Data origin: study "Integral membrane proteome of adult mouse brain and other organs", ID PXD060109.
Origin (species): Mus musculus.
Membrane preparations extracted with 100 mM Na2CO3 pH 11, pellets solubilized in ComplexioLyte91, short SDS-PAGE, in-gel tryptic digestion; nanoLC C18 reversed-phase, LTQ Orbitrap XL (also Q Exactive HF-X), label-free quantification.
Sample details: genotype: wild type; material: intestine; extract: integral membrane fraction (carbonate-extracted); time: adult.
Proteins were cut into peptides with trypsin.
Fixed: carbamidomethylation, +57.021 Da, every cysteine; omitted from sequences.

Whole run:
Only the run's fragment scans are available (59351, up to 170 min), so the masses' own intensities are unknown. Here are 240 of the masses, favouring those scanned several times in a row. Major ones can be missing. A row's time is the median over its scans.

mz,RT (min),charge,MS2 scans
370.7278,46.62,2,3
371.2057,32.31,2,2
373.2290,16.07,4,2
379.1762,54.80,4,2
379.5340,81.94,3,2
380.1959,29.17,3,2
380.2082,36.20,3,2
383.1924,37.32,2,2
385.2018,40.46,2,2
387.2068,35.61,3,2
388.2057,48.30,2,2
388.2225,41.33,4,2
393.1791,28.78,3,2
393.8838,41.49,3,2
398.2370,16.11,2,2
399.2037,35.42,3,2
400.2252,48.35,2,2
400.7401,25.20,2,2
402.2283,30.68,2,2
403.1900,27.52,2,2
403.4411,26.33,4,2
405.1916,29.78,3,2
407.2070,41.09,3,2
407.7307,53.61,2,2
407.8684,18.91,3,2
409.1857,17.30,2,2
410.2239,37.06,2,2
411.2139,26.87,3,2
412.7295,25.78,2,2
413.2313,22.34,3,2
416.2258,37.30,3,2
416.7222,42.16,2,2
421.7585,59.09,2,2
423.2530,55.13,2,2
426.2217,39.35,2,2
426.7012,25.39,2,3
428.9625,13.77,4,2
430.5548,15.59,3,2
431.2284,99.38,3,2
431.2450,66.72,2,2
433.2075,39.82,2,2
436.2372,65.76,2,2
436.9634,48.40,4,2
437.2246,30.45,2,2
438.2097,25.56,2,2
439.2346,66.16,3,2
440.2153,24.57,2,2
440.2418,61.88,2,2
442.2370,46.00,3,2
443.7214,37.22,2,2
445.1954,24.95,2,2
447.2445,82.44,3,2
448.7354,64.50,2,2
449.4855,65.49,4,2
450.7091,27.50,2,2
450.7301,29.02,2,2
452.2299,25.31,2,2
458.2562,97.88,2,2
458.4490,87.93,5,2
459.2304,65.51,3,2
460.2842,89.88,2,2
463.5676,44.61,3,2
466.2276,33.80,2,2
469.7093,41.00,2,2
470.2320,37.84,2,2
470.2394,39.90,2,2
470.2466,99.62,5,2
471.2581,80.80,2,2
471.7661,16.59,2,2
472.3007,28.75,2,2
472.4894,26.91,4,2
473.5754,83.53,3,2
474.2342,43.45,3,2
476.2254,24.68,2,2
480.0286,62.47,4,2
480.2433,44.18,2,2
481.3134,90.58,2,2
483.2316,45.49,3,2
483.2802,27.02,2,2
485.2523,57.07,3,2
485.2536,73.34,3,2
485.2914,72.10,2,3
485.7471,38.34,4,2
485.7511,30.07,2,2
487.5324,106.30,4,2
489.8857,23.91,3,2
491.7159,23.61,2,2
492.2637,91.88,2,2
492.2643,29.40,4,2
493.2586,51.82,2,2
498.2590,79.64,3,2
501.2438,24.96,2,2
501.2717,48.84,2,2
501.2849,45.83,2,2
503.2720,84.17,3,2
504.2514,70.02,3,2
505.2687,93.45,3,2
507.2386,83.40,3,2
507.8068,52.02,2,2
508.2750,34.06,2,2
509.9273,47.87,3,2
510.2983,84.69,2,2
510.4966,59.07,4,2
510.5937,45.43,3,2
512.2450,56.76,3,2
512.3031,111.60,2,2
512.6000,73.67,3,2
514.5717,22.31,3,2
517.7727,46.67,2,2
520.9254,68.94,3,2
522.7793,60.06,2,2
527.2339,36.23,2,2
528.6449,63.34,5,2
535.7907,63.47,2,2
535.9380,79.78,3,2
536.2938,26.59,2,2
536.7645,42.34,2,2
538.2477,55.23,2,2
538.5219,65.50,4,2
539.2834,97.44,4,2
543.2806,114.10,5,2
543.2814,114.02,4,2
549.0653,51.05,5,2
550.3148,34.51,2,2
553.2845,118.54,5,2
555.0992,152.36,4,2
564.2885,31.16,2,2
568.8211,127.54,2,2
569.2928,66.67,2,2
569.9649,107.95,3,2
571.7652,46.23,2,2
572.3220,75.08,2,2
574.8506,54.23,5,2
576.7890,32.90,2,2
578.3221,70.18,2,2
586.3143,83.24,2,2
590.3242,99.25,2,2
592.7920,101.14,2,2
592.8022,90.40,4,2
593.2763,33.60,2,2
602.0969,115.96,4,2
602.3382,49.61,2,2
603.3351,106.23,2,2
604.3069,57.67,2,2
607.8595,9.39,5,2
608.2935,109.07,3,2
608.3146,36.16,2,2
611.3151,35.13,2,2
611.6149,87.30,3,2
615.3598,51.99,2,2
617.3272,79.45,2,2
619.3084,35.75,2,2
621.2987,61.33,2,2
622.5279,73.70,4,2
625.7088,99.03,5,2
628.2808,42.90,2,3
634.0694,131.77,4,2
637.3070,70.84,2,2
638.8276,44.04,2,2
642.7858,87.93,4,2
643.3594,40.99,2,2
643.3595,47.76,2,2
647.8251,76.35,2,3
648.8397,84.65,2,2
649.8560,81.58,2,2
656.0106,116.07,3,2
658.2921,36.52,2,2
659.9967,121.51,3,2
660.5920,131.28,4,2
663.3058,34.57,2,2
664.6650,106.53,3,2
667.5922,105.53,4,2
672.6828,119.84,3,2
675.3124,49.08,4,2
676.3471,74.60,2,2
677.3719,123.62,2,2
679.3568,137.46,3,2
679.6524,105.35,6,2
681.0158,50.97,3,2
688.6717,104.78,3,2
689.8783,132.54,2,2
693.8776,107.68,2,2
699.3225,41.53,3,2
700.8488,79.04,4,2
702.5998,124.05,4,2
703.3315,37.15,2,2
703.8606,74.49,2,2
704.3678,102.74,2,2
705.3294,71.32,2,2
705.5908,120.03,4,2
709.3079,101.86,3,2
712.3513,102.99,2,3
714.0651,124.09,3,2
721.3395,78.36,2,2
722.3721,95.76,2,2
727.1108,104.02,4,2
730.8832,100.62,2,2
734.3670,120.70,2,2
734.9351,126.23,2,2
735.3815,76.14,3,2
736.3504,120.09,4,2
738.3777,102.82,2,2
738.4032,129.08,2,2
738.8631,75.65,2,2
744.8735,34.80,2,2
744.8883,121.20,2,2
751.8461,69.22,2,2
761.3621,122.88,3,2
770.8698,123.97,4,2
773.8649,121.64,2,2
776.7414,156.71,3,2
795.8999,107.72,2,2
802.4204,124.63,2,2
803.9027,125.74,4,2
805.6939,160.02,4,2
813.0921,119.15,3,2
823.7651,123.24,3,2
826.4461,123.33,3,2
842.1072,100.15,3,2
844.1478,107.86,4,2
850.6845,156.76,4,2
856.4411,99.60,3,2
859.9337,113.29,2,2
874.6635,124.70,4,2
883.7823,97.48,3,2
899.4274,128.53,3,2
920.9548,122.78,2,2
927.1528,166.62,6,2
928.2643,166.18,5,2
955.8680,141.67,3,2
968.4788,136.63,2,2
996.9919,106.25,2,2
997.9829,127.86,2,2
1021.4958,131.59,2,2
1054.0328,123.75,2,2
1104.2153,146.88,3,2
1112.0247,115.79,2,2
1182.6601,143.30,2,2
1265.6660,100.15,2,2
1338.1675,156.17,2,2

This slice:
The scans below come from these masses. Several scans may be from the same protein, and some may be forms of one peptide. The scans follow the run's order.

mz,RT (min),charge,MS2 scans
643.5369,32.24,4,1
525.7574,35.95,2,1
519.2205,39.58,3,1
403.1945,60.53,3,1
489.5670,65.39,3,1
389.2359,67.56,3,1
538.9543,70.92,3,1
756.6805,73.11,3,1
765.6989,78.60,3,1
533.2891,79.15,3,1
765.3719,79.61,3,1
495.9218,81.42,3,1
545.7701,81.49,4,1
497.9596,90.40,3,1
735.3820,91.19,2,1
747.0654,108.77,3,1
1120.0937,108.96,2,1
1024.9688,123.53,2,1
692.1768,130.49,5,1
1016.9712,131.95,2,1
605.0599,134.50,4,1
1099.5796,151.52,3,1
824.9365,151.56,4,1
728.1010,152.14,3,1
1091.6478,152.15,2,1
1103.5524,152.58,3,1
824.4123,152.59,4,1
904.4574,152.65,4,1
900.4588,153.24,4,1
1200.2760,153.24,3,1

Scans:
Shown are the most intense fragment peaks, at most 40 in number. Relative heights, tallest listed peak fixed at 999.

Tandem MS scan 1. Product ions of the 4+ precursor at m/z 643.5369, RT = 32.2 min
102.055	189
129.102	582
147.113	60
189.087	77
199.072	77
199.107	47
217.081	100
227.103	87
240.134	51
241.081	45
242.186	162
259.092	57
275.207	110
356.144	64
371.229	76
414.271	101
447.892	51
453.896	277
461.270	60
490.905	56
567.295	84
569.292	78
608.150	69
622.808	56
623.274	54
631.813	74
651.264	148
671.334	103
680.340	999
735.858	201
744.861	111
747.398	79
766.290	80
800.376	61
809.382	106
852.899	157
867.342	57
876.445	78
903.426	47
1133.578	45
Marked peaks: none made
Sequence: unidentified

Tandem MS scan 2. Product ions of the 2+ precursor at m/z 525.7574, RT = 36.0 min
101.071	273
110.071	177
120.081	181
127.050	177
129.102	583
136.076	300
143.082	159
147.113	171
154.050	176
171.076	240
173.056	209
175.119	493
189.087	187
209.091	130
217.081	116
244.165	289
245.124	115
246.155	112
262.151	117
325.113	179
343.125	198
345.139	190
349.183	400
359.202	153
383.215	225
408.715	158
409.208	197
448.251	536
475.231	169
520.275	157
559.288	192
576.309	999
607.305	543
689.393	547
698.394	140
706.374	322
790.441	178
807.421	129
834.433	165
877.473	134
Marked peaks: 175.119: y1+ +R, 246.155: y2+ +A, 383.215: y3+ +H, 520.275: y4+ +H, 607.305: y5+ +S, 706.374: y6+ +V, 834.433: y7+ +Q, 475.231: y8++ +D, 217.081: b2+ +TD, 345.139: b3+ +Q, 408.715: y7-H2O++, 409.208: y7-NH3++, 189.087: a2+, 101.071: immonium Q, 110.071: immonium H
Sequence: TDQVSHHAR, probability 99%

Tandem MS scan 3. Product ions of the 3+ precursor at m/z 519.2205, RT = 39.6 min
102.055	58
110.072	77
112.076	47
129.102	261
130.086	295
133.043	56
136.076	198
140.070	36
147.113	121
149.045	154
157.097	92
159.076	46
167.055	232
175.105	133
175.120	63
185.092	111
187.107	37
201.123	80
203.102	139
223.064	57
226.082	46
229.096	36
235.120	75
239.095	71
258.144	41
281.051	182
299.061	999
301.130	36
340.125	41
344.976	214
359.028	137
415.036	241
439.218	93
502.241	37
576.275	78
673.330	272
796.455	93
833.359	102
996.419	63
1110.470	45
Marked peaks: 147.113: y1+ +K, 439.218: y3+ +YE, 576.275: y4+ +H, 673.330: y5+ +P, 833.359: y6+ +C, 996.419: y7+ +Y, 1110.470: y8+ +N, 203.102: b2+ +TT, 129.102: y1-H2O+, 130.086: y1-NH3+, 258.144: y2-H2O+, 185.092: b2-H2O+, 175.105: a2+, 102.055: immonium E, 110.072: immonium H, 133.043: immonium C(cam), 136.076: immonium Y
Sequence: TTENNYCPHYEK, probability 99%

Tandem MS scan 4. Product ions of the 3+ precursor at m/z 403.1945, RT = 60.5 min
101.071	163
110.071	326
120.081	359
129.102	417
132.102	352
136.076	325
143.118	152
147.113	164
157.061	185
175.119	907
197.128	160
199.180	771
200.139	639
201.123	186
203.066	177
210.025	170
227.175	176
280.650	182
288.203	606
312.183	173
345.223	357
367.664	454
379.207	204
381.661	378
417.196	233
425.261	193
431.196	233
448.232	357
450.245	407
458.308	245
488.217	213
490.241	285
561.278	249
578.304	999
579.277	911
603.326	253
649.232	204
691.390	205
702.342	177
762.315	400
Marked peaks: 132.102: y1+ +L, 203.066: b2+ +SD, 649.232: b6+, 762.315: b7+ +L, 381.661: b7++, 431.196: b8++ +V, 488.217: b9++ +N, 110.071: immonium H
Sequence: SDDHHGLVNTL, probability 99%

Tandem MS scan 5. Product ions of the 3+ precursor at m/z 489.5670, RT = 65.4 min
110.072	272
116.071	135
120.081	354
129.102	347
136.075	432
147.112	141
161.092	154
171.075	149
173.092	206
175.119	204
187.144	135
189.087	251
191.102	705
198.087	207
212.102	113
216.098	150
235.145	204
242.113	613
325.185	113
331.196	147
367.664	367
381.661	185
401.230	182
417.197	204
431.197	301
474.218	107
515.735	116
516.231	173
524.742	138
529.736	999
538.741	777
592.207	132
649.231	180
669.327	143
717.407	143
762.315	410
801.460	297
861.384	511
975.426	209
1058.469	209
Compared with scan 4, this peptide measures about 259.12 Da heavier. The peaks in common include scan 4's b6+, b7+, b7++ and b8++.
Marked peaks: 191.102: y2+ +TA, 592.207: b5+, 649.231: b6+ +G, 762.315: b7+ +L, 381.661: b7++, 861.384: b8+ +V, 431.197: b8++, 975.426: b9+ +N, 538.741: b10++ +T, 173.092: y2-H2O+, 1058.469: b10-H2O+, 529.736: b10-H2O++, 161.092: int(ST-CO), 171.075: int(ST-H2O), 189.087: int(ST), 198.087: int(NT-H2O), 216.098: int(NT), 110.072: immonium H
Sequence: SDDHHGLVNTLSTA, probability 99%

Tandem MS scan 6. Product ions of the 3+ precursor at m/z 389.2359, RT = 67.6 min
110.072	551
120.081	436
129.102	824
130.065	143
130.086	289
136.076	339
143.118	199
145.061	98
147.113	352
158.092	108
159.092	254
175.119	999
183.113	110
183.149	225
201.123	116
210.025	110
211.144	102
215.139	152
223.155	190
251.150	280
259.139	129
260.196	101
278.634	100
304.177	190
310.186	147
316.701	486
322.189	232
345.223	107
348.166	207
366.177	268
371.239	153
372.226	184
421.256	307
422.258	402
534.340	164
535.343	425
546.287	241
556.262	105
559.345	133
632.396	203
Marked peaks: 147.113: y1+ +K, 260.196: y2+ +L, 559.345: y5+ +EVA, 251.150: b2+ +HL, 366.177: b3+ +D, 129.102: y1-H2O+, 130.086: y1-NH3+, 348.166: b3-H2O+, 223.155: a2+, 110.072: immonium H
Sequence: HLDLKEVALK, probability 99%

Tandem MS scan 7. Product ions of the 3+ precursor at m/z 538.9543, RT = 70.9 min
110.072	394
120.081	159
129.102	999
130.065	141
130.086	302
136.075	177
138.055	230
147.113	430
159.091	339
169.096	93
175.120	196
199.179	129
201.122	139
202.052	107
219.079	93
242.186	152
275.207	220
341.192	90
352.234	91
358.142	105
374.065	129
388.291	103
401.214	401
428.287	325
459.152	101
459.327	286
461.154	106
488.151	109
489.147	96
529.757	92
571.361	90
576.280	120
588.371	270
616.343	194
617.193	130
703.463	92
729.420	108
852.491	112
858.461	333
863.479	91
Marked peaks: 147.113: y1+ +K, 428.287: y4+ +PAL, 852.491: y8+, 576.280: b6+, 129.102: y1-H2O+, 130.086: y1-NH3+, 242.186: y2-H2O+, 169.096: b2-NH3+, 110.072: immonium H, 159.091: immonium W
Sequence: KGSM[Oxidation]GVWSSIHPALK as its M+1 isotope, probability 80%

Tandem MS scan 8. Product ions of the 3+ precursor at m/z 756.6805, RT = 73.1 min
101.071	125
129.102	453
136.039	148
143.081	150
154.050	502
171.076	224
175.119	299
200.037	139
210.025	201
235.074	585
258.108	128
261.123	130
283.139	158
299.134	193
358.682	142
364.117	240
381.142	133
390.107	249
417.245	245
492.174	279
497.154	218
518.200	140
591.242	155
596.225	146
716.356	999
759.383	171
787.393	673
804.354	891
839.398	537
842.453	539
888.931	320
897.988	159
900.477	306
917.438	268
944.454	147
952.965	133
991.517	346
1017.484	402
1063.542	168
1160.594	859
Marked peaks: 175.119: y1+ +R, 417.245: y3+ +LE, 716.356: y6+ +PSD, 358.682: y6++, 787.393: y7+ +A, 900.477: y8+ +I, 1063.542: y9+ +Y, 1160.594: y10+ +P, 759.383: y14++, 839.398: y15++ +C, 888.931: y16++ +V, 952.965: y17++ +Q, 1017.484: y18++ +E, 235.074: b2+ +SM[Oxidation], 364.117: b3+ +E, 492.174: b4+ +Q, 591.242: b5+ +V, 944.454: y17-NH3++, 171.076: b2-CH4SO+, 258.108: int(EQ), 261.123: int(PY), 390.107: int(CGGD), 101.071: immonium Q
Sequence: SM[Oxidation]EQVCGGDKPYIAPSDLER, probability 99%

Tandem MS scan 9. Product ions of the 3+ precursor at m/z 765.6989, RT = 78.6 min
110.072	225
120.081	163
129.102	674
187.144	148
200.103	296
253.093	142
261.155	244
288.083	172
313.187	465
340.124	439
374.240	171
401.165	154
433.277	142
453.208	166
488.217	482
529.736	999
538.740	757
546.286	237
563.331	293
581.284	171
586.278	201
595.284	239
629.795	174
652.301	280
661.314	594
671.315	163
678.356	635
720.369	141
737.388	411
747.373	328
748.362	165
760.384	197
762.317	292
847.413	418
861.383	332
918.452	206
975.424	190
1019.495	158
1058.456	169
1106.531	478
Against scan 5, this peptide measures about 828.40 Da heavier. Recurring here: scan 5's b7+, b8+, b9+ and b10++. Shifted by that mass: that scan's y2+ to 1019.495 (y10+ here).
Marked peaks: 261.155: y2+ +KN, 374.240: y3+ +L, 546.286: y5+ +GD, 661.314: y6+ +N[Deamidated], 760.384: y7+ +V, 847.413: y8+ +S, 918.452: y9+ +A, 1019.495: y10+ +T, 1106.531: y11+ +S, 762.317: b7+, 861.383: b8+ +V, 975.424: b9+ +N, 488.217: b9++, 538.740: b10++ +T, 595.284: b11++ +L, 1058.456: b10-H2O+, 529.736: b10-H2O++, 586.278: b11-H2O++, 629.795: b12-H2O++, 253.093: int(DH), 288.083: int(N[Deamidated]GD), 401.165: int(N[Deamidated]GDL), 110.072: immonium H
Sequence: SDDHHGLVNTLSTASVN[Deamidated]GDLKN, probability 99%

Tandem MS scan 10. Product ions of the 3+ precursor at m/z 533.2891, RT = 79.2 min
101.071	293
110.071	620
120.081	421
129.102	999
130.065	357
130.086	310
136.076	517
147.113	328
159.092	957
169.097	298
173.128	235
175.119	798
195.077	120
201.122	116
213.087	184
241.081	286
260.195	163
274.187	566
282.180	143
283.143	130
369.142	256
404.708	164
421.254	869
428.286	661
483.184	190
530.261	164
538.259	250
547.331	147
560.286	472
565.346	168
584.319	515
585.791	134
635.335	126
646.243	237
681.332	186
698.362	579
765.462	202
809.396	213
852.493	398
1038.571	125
Marked peaks: 147.113: y1+ +K, 260.195: y2+ +L, 428.286: y4+ +PA, 565.346: y5+ +H, 765.462: y7+ +SI, 852.493: y8+ +S, 1038.571: y9+ +W, 560.286: b6+, 585.791: b11++, 129.102: y1-H2O+, 130.086: y1-NH3+, 698.362: y13-NH3++, 169.097: b2-NH3+, 282.180: int(PAL), 110.071: immonium H, 159.092: immonium W
Sequence: KGSMGVWSSIHPALK, probability 99%

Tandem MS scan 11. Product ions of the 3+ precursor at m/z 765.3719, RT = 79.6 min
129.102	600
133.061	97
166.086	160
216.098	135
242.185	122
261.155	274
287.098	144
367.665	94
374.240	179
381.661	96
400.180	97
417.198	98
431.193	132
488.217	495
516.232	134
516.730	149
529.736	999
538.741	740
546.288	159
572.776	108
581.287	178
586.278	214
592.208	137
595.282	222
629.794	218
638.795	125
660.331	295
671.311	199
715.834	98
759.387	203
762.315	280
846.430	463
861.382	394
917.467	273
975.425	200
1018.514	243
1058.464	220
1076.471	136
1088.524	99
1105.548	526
Against scan 9, the neutral mass is about 0.98 Da lighter. The peaks in common include scan 9's b8+, b9+, b9++, b10++, b11++, y2+, y3+ and y5+. Shifted by that mass: that scan's y6+ to 660.331, y8+ to 846.430, y9+ to 917.467, y10+ to 1018.514, y11+ to 1105.548.
Marked peaks: 133.061: y1+ +N, 261.155: y2+ +K, 374.240: y3+ +L, 546.288: y5+ +GD, 660.331: y6+ +N, 846.430: y8+ +SV, 917.467: y9+ +A, 1018.514: y10+ +T, 1105.548: y11+ +S, 592.208: b5+, 762.315: b7+ +GL, 381.661: b7++, 861.382: b8+ +V, 431.193: b8++, 975.425: b9+ +N, 488.217: b9++, 1076.471: b10+ +T, 538.741: b10++, 595.282: b11++ +L, 638.795: b12++ +S, 1088.524: y11-NH3+, 1058.464: b10-H2O+, 529.736: b10-H2O++, 586.278: b11-H2O++, 629.794: b12-H2O++, 715.834: b14-H2O++, 216.098: int(NT), 242.185: int(LK), 287.098: int(NGD), 400.180: int(NGDL)
Sequence: SDDHHGLVNTLSTASVNGDLKN, probability 99%

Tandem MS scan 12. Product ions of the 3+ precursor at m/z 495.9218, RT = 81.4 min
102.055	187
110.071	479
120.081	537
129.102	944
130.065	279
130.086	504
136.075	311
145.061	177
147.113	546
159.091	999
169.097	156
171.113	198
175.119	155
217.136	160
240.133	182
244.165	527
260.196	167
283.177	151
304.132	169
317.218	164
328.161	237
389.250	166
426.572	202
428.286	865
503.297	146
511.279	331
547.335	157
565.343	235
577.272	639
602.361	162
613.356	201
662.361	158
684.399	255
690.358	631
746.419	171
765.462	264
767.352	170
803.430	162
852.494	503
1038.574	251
Against scan 10, the neutral mass is about 112.10 Da lighter. Shared peaks include that scan's y1+, y2+, y4+, y5+, y7+, y8+ and y9+.
Marked peaks: 147.113: y1+ +K, 260.196: y2+ +L, 428.286: y4+ +PA, 565.343: y5+ +H, 283.177: y5++, 765.462: y7+ +SI, 852.494: y8+ +S, 1038.574: y9+ +W, 145.061: b2+ +GS, 129.102: y1-H2O+, 130.086: y1-NH3+, 511.279: y9-NH3++, 169.097: int(PA), 304.132: int(M[Oxidation]GV), 110.071: immonium H, 159.091: immonium W
Sequence: GSM[Oxidation]GVWSSIHPALK, probability 99%

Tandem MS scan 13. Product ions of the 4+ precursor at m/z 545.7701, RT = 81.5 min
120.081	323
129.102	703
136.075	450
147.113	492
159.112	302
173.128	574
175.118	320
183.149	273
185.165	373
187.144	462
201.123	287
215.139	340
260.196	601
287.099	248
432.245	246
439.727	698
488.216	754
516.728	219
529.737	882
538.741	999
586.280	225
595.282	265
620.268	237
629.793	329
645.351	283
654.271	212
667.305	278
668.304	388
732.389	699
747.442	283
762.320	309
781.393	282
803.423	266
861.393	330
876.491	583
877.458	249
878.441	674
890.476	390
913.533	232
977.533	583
Against scan 11, the neutral mass is about 114.04 Da lighter. The peaks in common include scan 11's b7+, b8+, b9++, b10++ and b11++. Shifted by that mass: that scan's y2+ to 147.113 (y1+ here), y3+ to 260.196 (y2+ here), y5+ to 432.245 (y4+ here), y8+ to 732.389 (y7+ here), y9+ to 803.423 (y8+ here).
Marked peaks: 147.113: y1+ +K, 260.196: y2+ +L, 432.245: y4+ +GD, 645.351: y6+ +VN, 732.389: y7+ +S, 803.423: y8+ +A, 762.320: b7+, 861.393: b8+ +V, 488.216: b9++ +N, 538.741: b10++ +T, 595.282: b11++ +L, 129.102: y1-H2O+, 529.737: b10-H2O++, 586.280: b11-H2O++, 629.793: b12-H2O++, 173.128: int(LS-CO), 187.144: int(TL-CO), 201.123: int(LS), 215.139: int(TL), 287.099: int(NGD)
Sequence: SDDHHGLVNTLSTASVNGDLK, probability 99%

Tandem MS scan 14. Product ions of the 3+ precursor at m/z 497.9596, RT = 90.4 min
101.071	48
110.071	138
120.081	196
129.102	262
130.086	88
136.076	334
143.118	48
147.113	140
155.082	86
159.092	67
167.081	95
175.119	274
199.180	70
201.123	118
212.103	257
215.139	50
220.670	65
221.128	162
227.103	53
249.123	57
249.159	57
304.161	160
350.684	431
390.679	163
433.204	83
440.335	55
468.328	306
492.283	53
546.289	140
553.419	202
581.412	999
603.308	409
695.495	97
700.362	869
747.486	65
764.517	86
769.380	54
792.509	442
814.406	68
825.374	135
Marked peaks: 175.119: y1+ +R, 304.161: y2+ +E, 433.204: y3+ +E, 546.289: y4+ +L, 603.308: y5+ +G, 700.362: y6+ +P, 350.684: y6++, 814.406: y7+ +N, 468.328: b4+, 581.412: b5+ +L, 792.509: b7+ +PN, 120.081: b2-NH3++, 440.335: a4+, 553.419: a5+, 764.517: a7+, 492.283: precursor-NH3+++, 155.082: int(PG), 212.103: int(PN)
Sequence: VRLVLPNPGLEER, probability 99%

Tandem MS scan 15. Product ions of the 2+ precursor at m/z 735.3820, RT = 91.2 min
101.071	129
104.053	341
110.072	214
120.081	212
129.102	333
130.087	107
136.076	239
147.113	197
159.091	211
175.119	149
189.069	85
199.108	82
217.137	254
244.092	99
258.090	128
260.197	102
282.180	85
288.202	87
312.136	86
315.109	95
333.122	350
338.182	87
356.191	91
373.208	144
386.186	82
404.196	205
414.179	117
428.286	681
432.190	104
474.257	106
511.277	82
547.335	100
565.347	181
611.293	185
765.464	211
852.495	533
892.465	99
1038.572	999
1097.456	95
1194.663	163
Compared with scan 12, the neutral mass is about 15.99 Da lighter. The peaks in common include that scan's y1+, y2+, y4+, y5+, y7+, y8+ and y9+.
Marked peaks: 147.113: y1+ +K, 260.197: y2+ +L, 428.286: y4+ +PA, 565.347: y5+ +H, 765.464: y7+ +SI, 852.495: y8+ +S, 1038.572: y9+ +W, 1194.663: y11+ +GV, 333.122: b4+, 432.190: b5+ +V, 129.102: y1-H2O+, 130.087: y1-NH3+, 511.277: y9-NH3++, 258.090: b3-H2O+, 315.109: b4-H2O+, 414.179: b5-H2O+, 404.196: a5+, 189.069: int(MG), 282.180: int(PAL), 338.182: int(SIH), 104.053: immonium M, 110.072: immonium H, 159.091: immonium W
Sequence: GSMGVWSSIHPALK, probability 99%

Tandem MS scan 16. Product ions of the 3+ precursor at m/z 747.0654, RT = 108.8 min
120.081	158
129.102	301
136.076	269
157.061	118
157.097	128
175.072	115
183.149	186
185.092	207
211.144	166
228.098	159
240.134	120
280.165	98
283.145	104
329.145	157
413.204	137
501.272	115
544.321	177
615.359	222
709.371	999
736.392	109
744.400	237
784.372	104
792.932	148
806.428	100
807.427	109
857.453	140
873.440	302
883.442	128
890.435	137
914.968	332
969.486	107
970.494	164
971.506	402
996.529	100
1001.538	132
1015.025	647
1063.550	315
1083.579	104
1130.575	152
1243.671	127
Marked peaks: 544.321: y5+, 615.359: y6+ +A, 744.400: y7+ +E, 873.440: y8+ +E, 1001.538: y9+ +K, 501.272: y9++, 1130.575: y10+ +E, 1243.671: y11+ +I, 736.392: y13++ +EV, 792.932: y14++ +L, 857.453: y15++ +E, 914.968: y16++ +D, 971.506: y17++ +L, 1015.025: y18++ +S, 1063.550: y19++ +P, 709.371: y19+++, 211.144: b2+ +IP, 996.529: b9+, 129.102: y1-H2O+, 280.165: b3-H2O+, 183.149: a2+, 157.097: int(PS-CO), 185.092: int(PS), 413.204: int(PSLD)
Sequence: IPSLDELEVIEKEEAGSRPK, probability 99%

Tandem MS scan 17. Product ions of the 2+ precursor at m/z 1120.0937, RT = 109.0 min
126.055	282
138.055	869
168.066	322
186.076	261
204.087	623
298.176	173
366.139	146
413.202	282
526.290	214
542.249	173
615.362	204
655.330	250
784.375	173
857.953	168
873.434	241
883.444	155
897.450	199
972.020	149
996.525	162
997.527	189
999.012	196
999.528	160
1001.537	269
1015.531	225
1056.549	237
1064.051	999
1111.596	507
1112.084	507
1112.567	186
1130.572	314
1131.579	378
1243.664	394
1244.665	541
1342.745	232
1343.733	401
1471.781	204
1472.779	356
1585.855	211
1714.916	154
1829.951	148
Same neutral mass as scan 16, in a different charge state and at about the same time. The peaks in common include scan 16's b9+, y6+, y8+, y9+, y10+ and y11+.
Marked peaks: 615.362: y6+, 873.434: y8+ +EE, 1001.537: y9+ +K, 1130.572: y10+ +E, 1243.664: y11+ +I, 1342.745: y12+ +V, 1471.781: y13+ +E, 298.176: b3+ +IPS, 526.290: b5+ +LD, 655.330: b6+ +E, 897.450: b8+ +LE, 996.525: b9+ +V, 1112.567: y10-H2O+, 1111.596: precursor-NH3++, 413.202: int(PSLD), 542.249: int(PSLDE), 997.527: b9+ iso1, 1131.579: y10+ iso1, 1244.665: y11+ iso1, 1472.779: y13+ iso1
Sequence: IPSLDELEVIEKEEAGSRPK, probability 99%

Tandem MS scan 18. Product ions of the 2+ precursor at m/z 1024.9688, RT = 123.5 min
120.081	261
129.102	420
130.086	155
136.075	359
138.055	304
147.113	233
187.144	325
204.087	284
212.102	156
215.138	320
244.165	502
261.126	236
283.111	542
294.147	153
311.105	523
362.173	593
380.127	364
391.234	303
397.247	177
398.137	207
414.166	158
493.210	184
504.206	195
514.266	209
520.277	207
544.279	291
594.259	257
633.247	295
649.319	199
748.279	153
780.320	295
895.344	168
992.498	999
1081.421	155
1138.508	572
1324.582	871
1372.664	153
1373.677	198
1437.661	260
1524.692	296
Marked peaks: 147.113: y1+ +K, 244.165: y2+ +P, 391.234: y3+ +F, 520.277: y4+ +E, 649.319: y5+ +E, 1138.508: y9+, 1324.582: y10+ +W, 1437.661: y11+ +I, 1524.692: y12+ +S, 215.138: b2+ +TL, 362.173: b3+ +M[Oxidation], 129.102: y1-H2O+, 130.086: y1-NH3+, 594.259: b5-H2O+, 187.144: a2+, 212.102: int(PN), 261.126: int(LM[Oxidation]), 283.111: int(M[Oxidation]Y-CO), 311.105: int(M[Oxidation]Y), 380.127: int(M[Oxidation]YS-H2O), 398.137: int(M[Oxidation]YS), 504.206: int(PNYE), 633.247: int(PNYEE), 780.320: int(PNYEEF), 120.081: immonium F, 136.075: immonium Y
Sequence: TLM[Oxidation]YSIWDPNYEEFPK, probability 99%

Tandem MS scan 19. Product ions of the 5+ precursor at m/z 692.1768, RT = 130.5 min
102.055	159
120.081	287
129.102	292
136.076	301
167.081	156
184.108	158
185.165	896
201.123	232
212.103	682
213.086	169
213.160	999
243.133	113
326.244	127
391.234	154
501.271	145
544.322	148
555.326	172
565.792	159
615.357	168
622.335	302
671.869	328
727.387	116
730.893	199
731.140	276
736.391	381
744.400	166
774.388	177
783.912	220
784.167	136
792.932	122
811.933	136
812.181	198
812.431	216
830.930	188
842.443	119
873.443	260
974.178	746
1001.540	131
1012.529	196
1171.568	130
Against scan 16, the neutral mass is about 1217.67 Da heavier. Recurring here: that scan's y5+, y6+, y7+, y8+, y9+, y9++, y13++ and y14++.
Marked peaks: 544.322: y5+, 615.357: y6+ +A, 744.400: y7+ +E, 873.443: y8+ +E, 1001.540: y9+ +K, 501.271: y9++, 565.792: y10++ +E, 622.335: y11++ +I, 671.869: y12++ +V, 736.391: y13++ +E, 792.932: y14++ +L, 974.178: y26+++, 213.160: b2+ +LV, 326.244: b3+ +L, 129.102: y1-H2O+, 185.165: a2+, 184.108: int(PN-CO), 201.123: int(SL), 212.103: int(PN), 243.133: int(LE), 102.055: immonium E
Sequence: LVLPNPGLEERIPSLDELEVIEKEEAGSRPK, probability 90%

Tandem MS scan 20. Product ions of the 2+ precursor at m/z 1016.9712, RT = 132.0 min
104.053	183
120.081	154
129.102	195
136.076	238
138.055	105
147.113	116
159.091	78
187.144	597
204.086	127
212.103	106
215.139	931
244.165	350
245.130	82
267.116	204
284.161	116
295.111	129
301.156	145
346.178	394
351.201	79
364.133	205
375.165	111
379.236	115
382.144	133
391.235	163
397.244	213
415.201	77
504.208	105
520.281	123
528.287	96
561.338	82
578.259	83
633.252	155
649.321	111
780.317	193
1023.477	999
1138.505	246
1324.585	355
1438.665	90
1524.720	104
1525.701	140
Against scan 18, this peptide measures about 16.00 Da lighter. Shared peaks include scan 18's b2+, y1+, y2+, y3+, y4+, y5+, y9+ and y10+. Shifted by that mass: scan 18's b3+ to 346.178.
Marked peaks: 147.113: y1+ +K, 244.165: y2+ +P, 391.235: y3+ +F, 520.281: y4+ +E, 649.321: y5+ +E, 1023.477: y8+ +PNY, 1138.505: y9+ +D, 1324.585: y10+ +W, 215.139: b2+ +TL, 346.178: b3+ +M, 129.102: y1-H2O+, 578.259: b5-H2O+, 187.144: a2+, 212.103: int(PN), 245.130: int(LM), 267.116: int(MY-CO), 295.111: int(MY), 364.133: int(MYS-H2O), 375.165: int(PNY), 382.144: int(MYS), 415.201: int(IWD), 504.208: int(PNYE), 633.252: int(PNYEE), 780.317: int(PNYEEF), 104.053: immonium M, 120.081: immonium F, 136.076: immonium Y, 159.091: immonium W
Sequence: TLMYSIWDPNYEEFPK, probability 99%

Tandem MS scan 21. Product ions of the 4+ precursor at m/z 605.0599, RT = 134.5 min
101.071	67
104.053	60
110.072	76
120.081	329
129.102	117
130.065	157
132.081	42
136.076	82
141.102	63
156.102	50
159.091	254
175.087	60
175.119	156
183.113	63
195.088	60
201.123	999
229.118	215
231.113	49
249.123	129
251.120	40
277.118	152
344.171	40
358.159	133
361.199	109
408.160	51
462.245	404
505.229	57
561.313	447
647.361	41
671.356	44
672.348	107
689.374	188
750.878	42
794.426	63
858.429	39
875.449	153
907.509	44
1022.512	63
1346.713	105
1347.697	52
Marked peaks: 175.119: y1+ +R, 361.199: y2+ +W, 462.245: y3+ +T, 561.313: y4+ +V, 689.374: y5+ +Q, 875.449: y6+ +W, 1022.512: y7+ +F, 1346.713: y10+ +PNI, 229.118: b2+ +DI, 358.159: b3+ +E, 505.229: b4+ +F, 344.171: y2-NH3+, 671.356: y5-H2O+, 672.348: y5-NH3+, 858.429: y6-NH3+, 201.123: a2+, 195.088: int(GH), 249.123: int(EF-CO), 277.118: int(EF), 408.160: int(EFM), 101.071: immonium Q, 104.053: immonium M, 110.072: immonium H, 120.081: immonium F, 159.091: immonium W
Sequence: DIEFMIGHKPNIFWQVTWR, probability 99%

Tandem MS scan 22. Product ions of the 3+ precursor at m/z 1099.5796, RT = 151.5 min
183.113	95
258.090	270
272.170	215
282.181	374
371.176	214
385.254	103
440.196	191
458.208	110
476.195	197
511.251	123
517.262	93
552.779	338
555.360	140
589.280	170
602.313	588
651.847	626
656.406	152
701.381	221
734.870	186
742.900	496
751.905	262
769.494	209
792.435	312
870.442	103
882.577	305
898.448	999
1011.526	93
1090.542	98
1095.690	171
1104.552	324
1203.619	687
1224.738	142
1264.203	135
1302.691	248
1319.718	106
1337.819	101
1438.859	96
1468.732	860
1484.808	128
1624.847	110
Marked peaks: 898.448: y7+, 1011.526: y8+ +I, 1468.732: y12+, 734.870: y12++, 1104.552: b9+, 1203.619: b10+ +V, 1302.691: b11+ +V, 371.176: int(PCL), 458.208: int(PCLS), 476.195: int(PCFA), 589.280: int(PCFAI)
Sequence: IPYPNWVYAVVVTVAGVPCLSIPCFAIYK, probability 85%
Likely interfering peptide: EAASGLLQGGPALGHALEWTLENVLLTAVLPR (3+), giving 272.170: y2+, 385.254: y3+, 555.360: y5+, 656.406: y6+, 769.494: y7+, 882.577: y8+, 1095.690: y10+, 1224.738: y11+, 1337.819: y12+, 1438.859: y13+

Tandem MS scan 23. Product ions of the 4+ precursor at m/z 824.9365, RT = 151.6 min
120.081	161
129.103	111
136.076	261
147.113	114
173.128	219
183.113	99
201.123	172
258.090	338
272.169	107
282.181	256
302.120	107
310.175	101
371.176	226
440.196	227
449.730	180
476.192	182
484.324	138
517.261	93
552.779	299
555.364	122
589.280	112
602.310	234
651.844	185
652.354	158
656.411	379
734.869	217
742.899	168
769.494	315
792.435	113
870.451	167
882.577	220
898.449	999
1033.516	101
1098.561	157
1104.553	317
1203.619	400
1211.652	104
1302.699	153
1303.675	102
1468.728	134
The same neutral mass as scan 22, in a different charge state and at about the same time. The peaks in common include scan 22's b9+, b10+, b11+, y7+, y12+ and y12++.
Marked peaks: 147.113: y1+ +K, 310.175: y2+ +Y, 898.449: y7+, 449.730: y7++, 1098.561: y9+ +SI, 1211.652: y10+ +L, 1468.728: y12+ +PC, 734.869: y12++, 870.451: b7+, 1033.516: b8+ +Y, 1104.553: b9+ +A, 1203.619: b10+ +V, 1302.699: b11+ +V, 129.103: y1-H2O+, 173.128: int(VT-CO), 183.113: int(VT-H2O), 201.123: int(VT), 258.090: int(PC), 371.176: int(PCL), 589.280: int(PCFAI), 120.081: immonium F, 136.076: immonium Y
Sequence: IPYPNWVYAVVVTVAGVPCLSIPCFAIYK, probability 90%
Likely interfering peptide: EAASGLLQGGPALGHALEWTLENVLLTAVLPR (4+), giving 484.324: y4+, 555.364: y5+, 656.411: y6+, 769.494: y7+, 882.577: y8+

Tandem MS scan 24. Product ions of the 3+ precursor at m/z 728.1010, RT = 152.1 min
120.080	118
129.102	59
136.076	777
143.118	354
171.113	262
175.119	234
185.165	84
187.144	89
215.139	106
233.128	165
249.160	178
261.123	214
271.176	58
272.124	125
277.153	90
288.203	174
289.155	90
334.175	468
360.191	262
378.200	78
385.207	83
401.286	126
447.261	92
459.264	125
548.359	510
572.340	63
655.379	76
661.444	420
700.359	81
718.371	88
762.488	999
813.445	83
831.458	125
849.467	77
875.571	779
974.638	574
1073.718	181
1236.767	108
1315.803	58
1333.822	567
Marked peaks: 175.119: y1+ +R, 288.203: y2+ +I, 401.286: y3+ +L, 548.359: y4+ +F, 661.444: y5+ +I, 762.488: y6+ +T, 875.571: y7+ +L, 974.638: y8+ +V, 1073.718: y9+ +V, 1236.767: y10+ +Y, 1333.822: y11+ +P, 171.113: b2+ +AV, 334.175: b3+ +Y, 447.261: b4+ +I, 849.467: b8+, 271.176: y2-NH3+, 1315.803: y11-H2O+, 718.371: b7-H2O+, 831.458: b8-H2O+, 143.118: a2+, 187.144: int(IT-CO), 215.139: int(IT), 233.128: int(PY-CO), 249.160: int(YI-CO), 261.123: int(PY), 277.153: int(YI), 360.191: int(PYV), 378.200: int(YIT), 572.340: int(PYVVL), 120.080: immonium F, 136.076: immonium Y
Sequence: AVYITSTLPYVVLTIFLIR, probability 99%

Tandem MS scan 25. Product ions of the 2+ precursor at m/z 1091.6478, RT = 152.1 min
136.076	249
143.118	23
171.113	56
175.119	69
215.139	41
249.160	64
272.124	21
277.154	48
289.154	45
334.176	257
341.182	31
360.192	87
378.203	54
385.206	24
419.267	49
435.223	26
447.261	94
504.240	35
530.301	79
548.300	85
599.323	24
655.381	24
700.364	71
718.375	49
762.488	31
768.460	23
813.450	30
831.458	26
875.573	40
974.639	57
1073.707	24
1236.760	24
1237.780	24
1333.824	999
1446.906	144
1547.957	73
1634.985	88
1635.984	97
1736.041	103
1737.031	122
The same neutral mass as scan 24, at another charge and at about the same time. Recurring here: scan 24's b4+, y1+, y6+, y7+, y8+, y9+, y10+ and y11+.
Marked peaks: 175.119: y1+ +R, 762.488: y6+, 875.573: y7+ +L, 974.639: y8+ +V, 1073.707: y9+ +V, 1236.760: y10+ +Y, 1333.824: y11+ +P, 1446.906: y12+ +L, 1547.957: y13+ +T, 1634.985: y14+ +S, 1736.041: y15+ +T, 171.113: b2+ +AV, 334.176: b3+ +Y, 447.261: b4+ +I, 530.301: b5-H2O+, 718.375: b7-H2O+, 831.458: b8-H2O+, 143.118: a2+, 419.267: a4+, 215.139: int(IT), 249.160: int(YI-CO), 277.154: int(YI), 360.192: int(PYV), 378.203: int(YIT), 136.076: immonium Y, 1635.984: y14+ iso1, 1737.031: y15+ iso1
Sequence: AVYITSTLPYVVLTIFLIR, probability 99%

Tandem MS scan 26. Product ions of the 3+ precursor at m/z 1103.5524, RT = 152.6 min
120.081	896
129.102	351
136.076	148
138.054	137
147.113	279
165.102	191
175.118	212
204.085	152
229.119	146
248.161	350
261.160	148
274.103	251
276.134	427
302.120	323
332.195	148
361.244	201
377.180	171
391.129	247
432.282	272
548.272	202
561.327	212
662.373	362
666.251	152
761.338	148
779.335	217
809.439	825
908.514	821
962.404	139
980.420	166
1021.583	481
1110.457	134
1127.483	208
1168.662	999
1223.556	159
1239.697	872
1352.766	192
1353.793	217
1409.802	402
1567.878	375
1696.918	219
Marked peaks: none made
Sequence: no reliable match

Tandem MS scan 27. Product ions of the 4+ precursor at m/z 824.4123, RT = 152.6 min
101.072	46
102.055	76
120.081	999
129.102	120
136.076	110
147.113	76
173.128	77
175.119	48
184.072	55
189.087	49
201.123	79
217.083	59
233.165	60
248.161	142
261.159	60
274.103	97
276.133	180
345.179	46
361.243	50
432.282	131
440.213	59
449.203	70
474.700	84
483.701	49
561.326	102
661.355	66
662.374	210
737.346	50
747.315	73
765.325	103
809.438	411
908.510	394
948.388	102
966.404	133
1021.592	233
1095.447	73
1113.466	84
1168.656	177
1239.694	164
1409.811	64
Marked peaks: 147.113: y1+ +K, 248.161: y2+ +T, 361.243: y3+ +I, 432.282: y4+ +A, 561.326: y5+ +E, 662.374: y6+ +T, 809.438: y7+ +F, 908.510: y8+ +V, 1021.592: y9+ +I, 1168.656: y10+ +F, 1239.694: y11+ +A, 1409.811: y13+ +GL, 276.133: b2+ +FQ, 765.325: b6+, 966.404: b8+ +NS, 1113.466: b9+ +F, 129.102: y1-H2O+, 747.315: b6-H2O+, 948.388: b8-H2O+, 1095.447: b9-H2O+, 173.128: int(LS-CO), 189.087: int(SE-CO), 201.123: int(LS), 217.083: int(SE), 233.165: int(FL-CO), 261.159: int(FL), 274.103: int(SEG), 449.203: int(FTEA), 101.072: immonium Q, 102.055: immonium E, 120.081: immonium F
Sequence: FQTCDINSFLSEGVEGTGLAFIVFTEAITK, probability 99%

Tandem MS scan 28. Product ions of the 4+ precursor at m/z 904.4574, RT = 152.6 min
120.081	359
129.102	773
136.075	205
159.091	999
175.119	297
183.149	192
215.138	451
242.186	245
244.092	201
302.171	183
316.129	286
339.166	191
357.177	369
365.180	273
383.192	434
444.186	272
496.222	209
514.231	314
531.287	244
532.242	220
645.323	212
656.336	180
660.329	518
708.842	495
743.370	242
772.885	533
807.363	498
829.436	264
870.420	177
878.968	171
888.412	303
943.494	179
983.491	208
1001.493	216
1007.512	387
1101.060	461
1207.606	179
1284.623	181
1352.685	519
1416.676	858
Marked peaks: 175.119: y1+ +R, 531.287: y4+ +ENI, 660.329: y5+ +E, 807.363: y6+ +M[Oxidation], 1416.676: y12+, 708.842: y12++, 772.885: y13++ +K, 829.436: y14++ +L, 878.968: y15++ +V, 1007.512: y17++ +EQ, 1207.606: y20++ +TLW, 532.242: b5+, 645.323: b6+ +I, 888.412: b8+ +DQ, 1001.493: b9+ +I, 743.370: y6-CH4SO+, 1352.685: y12-CH4SO+, 383.192: b4-H2O+, 514.231: b5-H2O+, 983.491: b9-H2O+, 1284.623: b12-H2O+, 215.138: a2+, 242.186: int(LK), 244.092: int(DQ), 316.129: int(WE), 357.177: int(IDQ), 444.186: int(WEQ), 159.091: immonium W
Sequence: EIGTMIDQIAETLWEQVLKPLGDNLM[Oxidation]EENIR, probability 90%

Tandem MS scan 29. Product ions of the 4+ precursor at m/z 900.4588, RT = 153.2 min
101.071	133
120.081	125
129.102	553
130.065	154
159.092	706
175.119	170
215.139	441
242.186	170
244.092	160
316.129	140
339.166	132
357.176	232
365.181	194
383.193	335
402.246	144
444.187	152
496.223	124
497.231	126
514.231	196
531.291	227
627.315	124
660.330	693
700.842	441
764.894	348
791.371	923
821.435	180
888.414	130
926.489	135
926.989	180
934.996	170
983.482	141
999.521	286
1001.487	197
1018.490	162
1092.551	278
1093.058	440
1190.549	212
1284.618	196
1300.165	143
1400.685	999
Relative to scan 28, this peptide measures about 15.99 Da lighter. Recurring here: that scan's b8+, b9+, y1+, y4+ and y5+. Shifted by that mass, divided by the ion's charge: that scan's y6+ to 791.371, y12+ to 1400.685, y12++ to 700.842, y13++ to 764.894, y14++ to 821.435.
Marked peaks: 175.119: y1+ +R, 402.246: y3+ +NI, 531.291: y4+ +E, 660.330: y5+ +E, 791.371: y6+ +M, 1018.490: y8+ +NL, 1190.549: y10+ +GD, 1400.685: y12+ +PL, 700.842: y12++, 764.894: y13++ +K, 821.435: y14++ +L, 934.996: y16++ +QV, 999.521: y17++ +E, 1092.551: y18++ +W, 888.414: b8+, 1001.487: b9+ +I, 926.489: y16-NH3++, 383.193: b4-H2O+, 514.231: b5-H2O+, 627.315: b6-H2O+, 983.482: b9-H2O+, 1284.618: b12-H2O+, 215.139: a2+, 242.186: int(LK), 244.092: int(DQ), 316.129: int(WE), 357.176: int(IDQ), 444.187: int(WEQ), 497.231: int(PLGDN), 101.071: immonium Q, 159.092: immonium W, 926.989: y16-NH3++ iso1, 1093.058: y18++ iso1
Sequence: EIGTMIDQIAETLWEQVLKPLGDNLMEENIR, probability 99%

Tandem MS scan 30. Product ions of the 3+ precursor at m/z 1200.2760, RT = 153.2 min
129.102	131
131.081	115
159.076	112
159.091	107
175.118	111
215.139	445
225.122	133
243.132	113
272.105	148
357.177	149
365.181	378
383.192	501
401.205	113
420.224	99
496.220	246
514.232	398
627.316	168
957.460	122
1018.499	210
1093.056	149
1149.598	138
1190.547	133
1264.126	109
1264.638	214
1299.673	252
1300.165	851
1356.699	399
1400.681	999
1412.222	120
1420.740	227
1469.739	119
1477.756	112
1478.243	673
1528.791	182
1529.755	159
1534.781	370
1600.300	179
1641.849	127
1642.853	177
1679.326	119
Same neutral mass as scan 29, at another charge and at about the same time. Recurring here: scan 29's y1+, y8+, y10+ and y12+.
Marked peaks: 175.118: y1+ +R, 1018.499: y8+, 1190.547: y10+ +GD, 1400.681: y12+ +PL, 1528.791: y13+ +K, 1641.849: y14+ +L, 1264.126: y21++, 1299.673: y22++ +A, 1477.756: y25++ +DQI, 243.132: b2+ +EI, 401.205: b4+ +GT, 1534.781: b27++, 225.122: b2-H2O+, 383.192: b4-H2O+, 514.232: b5-H2O+, 627.316: b6-H2O+, 215.139: a2+, 131.081: int(GT-CO), 159.076: int(GT), 357.177: int(IDQ), 159.091: immonium W, 1264.638: y21++ iso1, 1642.853: y14+ iso1
Sequence: EIGTMIDQIAETLWEQVLKPLGDNLMEENIR, probability 90%

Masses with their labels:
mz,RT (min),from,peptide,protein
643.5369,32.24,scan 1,unknown,-
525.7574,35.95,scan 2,TDQVSHHAR,Atl2
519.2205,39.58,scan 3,TTENNYCPHYEK,Efnb1
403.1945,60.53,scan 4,SDDHHGLVNTL,Slc6a19
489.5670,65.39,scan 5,SDDHHGLVNTLSTA,Slc6a19
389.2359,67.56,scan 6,HLDLKEVALK,Atl2
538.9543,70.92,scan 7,KGSM[Oxidation]GVWSSIHPALK as its M+1 isotope (uncertain),"Slc6a19, if the peptide is right"
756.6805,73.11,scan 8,SM[Oxidation]EQVCGGDKPYIAPSDLER,Atl2
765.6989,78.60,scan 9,SDDHHGLVNTLSTASVN[Deamidated]GDLKN,Slc6a19
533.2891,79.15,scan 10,KGSMGVWSSIHPALK,Slc6a19
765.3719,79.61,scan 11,SDDHHGLVNTLSTASVNGDLKN,Slc6a19
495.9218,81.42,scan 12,GSM[Oxidation]GVWSSIHPALK,Slc6a19
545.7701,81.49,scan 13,SDDHHGLVNTLSTASVNGDLK,Slc6a19
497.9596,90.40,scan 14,VRLVLPNPGLEER,Slc6a19
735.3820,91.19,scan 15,GSMGVWSSIHPALK,Slc6a19
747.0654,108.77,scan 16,IPSLDELEVIEKEEAGSRPK,Slc6a19
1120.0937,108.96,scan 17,IPSLDELEVIEKEEAGSRPK,Slc6a19
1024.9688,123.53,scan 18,TLM[Oxidation]YSIWDPNYEEFPK,Slc6a19
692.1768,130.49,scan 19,LVLPNPGLEERIPSLDELEVIEKEEAGSRPK,Slc6a19
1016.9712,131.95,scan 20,TLMYSIWDPNYEEFPK,Slc6a19
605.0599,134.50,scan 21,DIEFMIGHKPNIFWQVTWR,Slc6a19
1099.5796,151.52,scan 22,IPYPNWVYAVVVTVAGVPCLSIPCFAIYK,Slc6a19
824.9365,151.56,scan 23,IPYPNWVYAVVVTVAGVPCLSIPCFAIYK,Slc6a19
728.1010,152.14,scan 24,AVYITSTLPYVVLTIFLIR,Slc6a19
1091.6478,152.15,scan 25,AVYITSTLPYVVLTIFLIR,Slc6a19
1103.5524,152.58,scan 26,unknown,-
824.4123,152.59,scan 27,FQTCDINSFLSEGVEGTGLAFIVFTEAITK,Slc6a19
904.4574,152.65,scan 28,EIGTMIDQIAETLWEQVLKPLGDNLM[Oxidation]EENIR,Atl2
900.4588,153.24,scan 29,EIGTMIDQIAETLWEQVLKPLGDNLMEENIR,Atl2
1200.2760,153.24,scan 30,EIGTMIDQIAETLWEQVLKPLGDNLMEENIR,Atl2

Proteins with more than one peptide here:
- Scans 2, 6, 8, 28, 29 and 30: 4 peptides of Atlastin-2 (Atl2, Q6PA06). These scans cover residues 397-416, 418-427, 529-559 and 571-579 of its 583 residues.
- Scans 4, 5, 9, 10, 11, 12, 13, 14, 15, 16, 17, 18, 19, 20, 21, 22, 23, 24, 25 and 27: 14 peptides of Sodium-dependent neutral amino acid transporter B(0)AT1 (Slc6a19, Q9D687). These scans cover residues 2-34, 98-112, 222-240, 380-409, 517-535, 557-572, 576-604 and 613-634 of its 634 residues. Scan 7 may belong here too.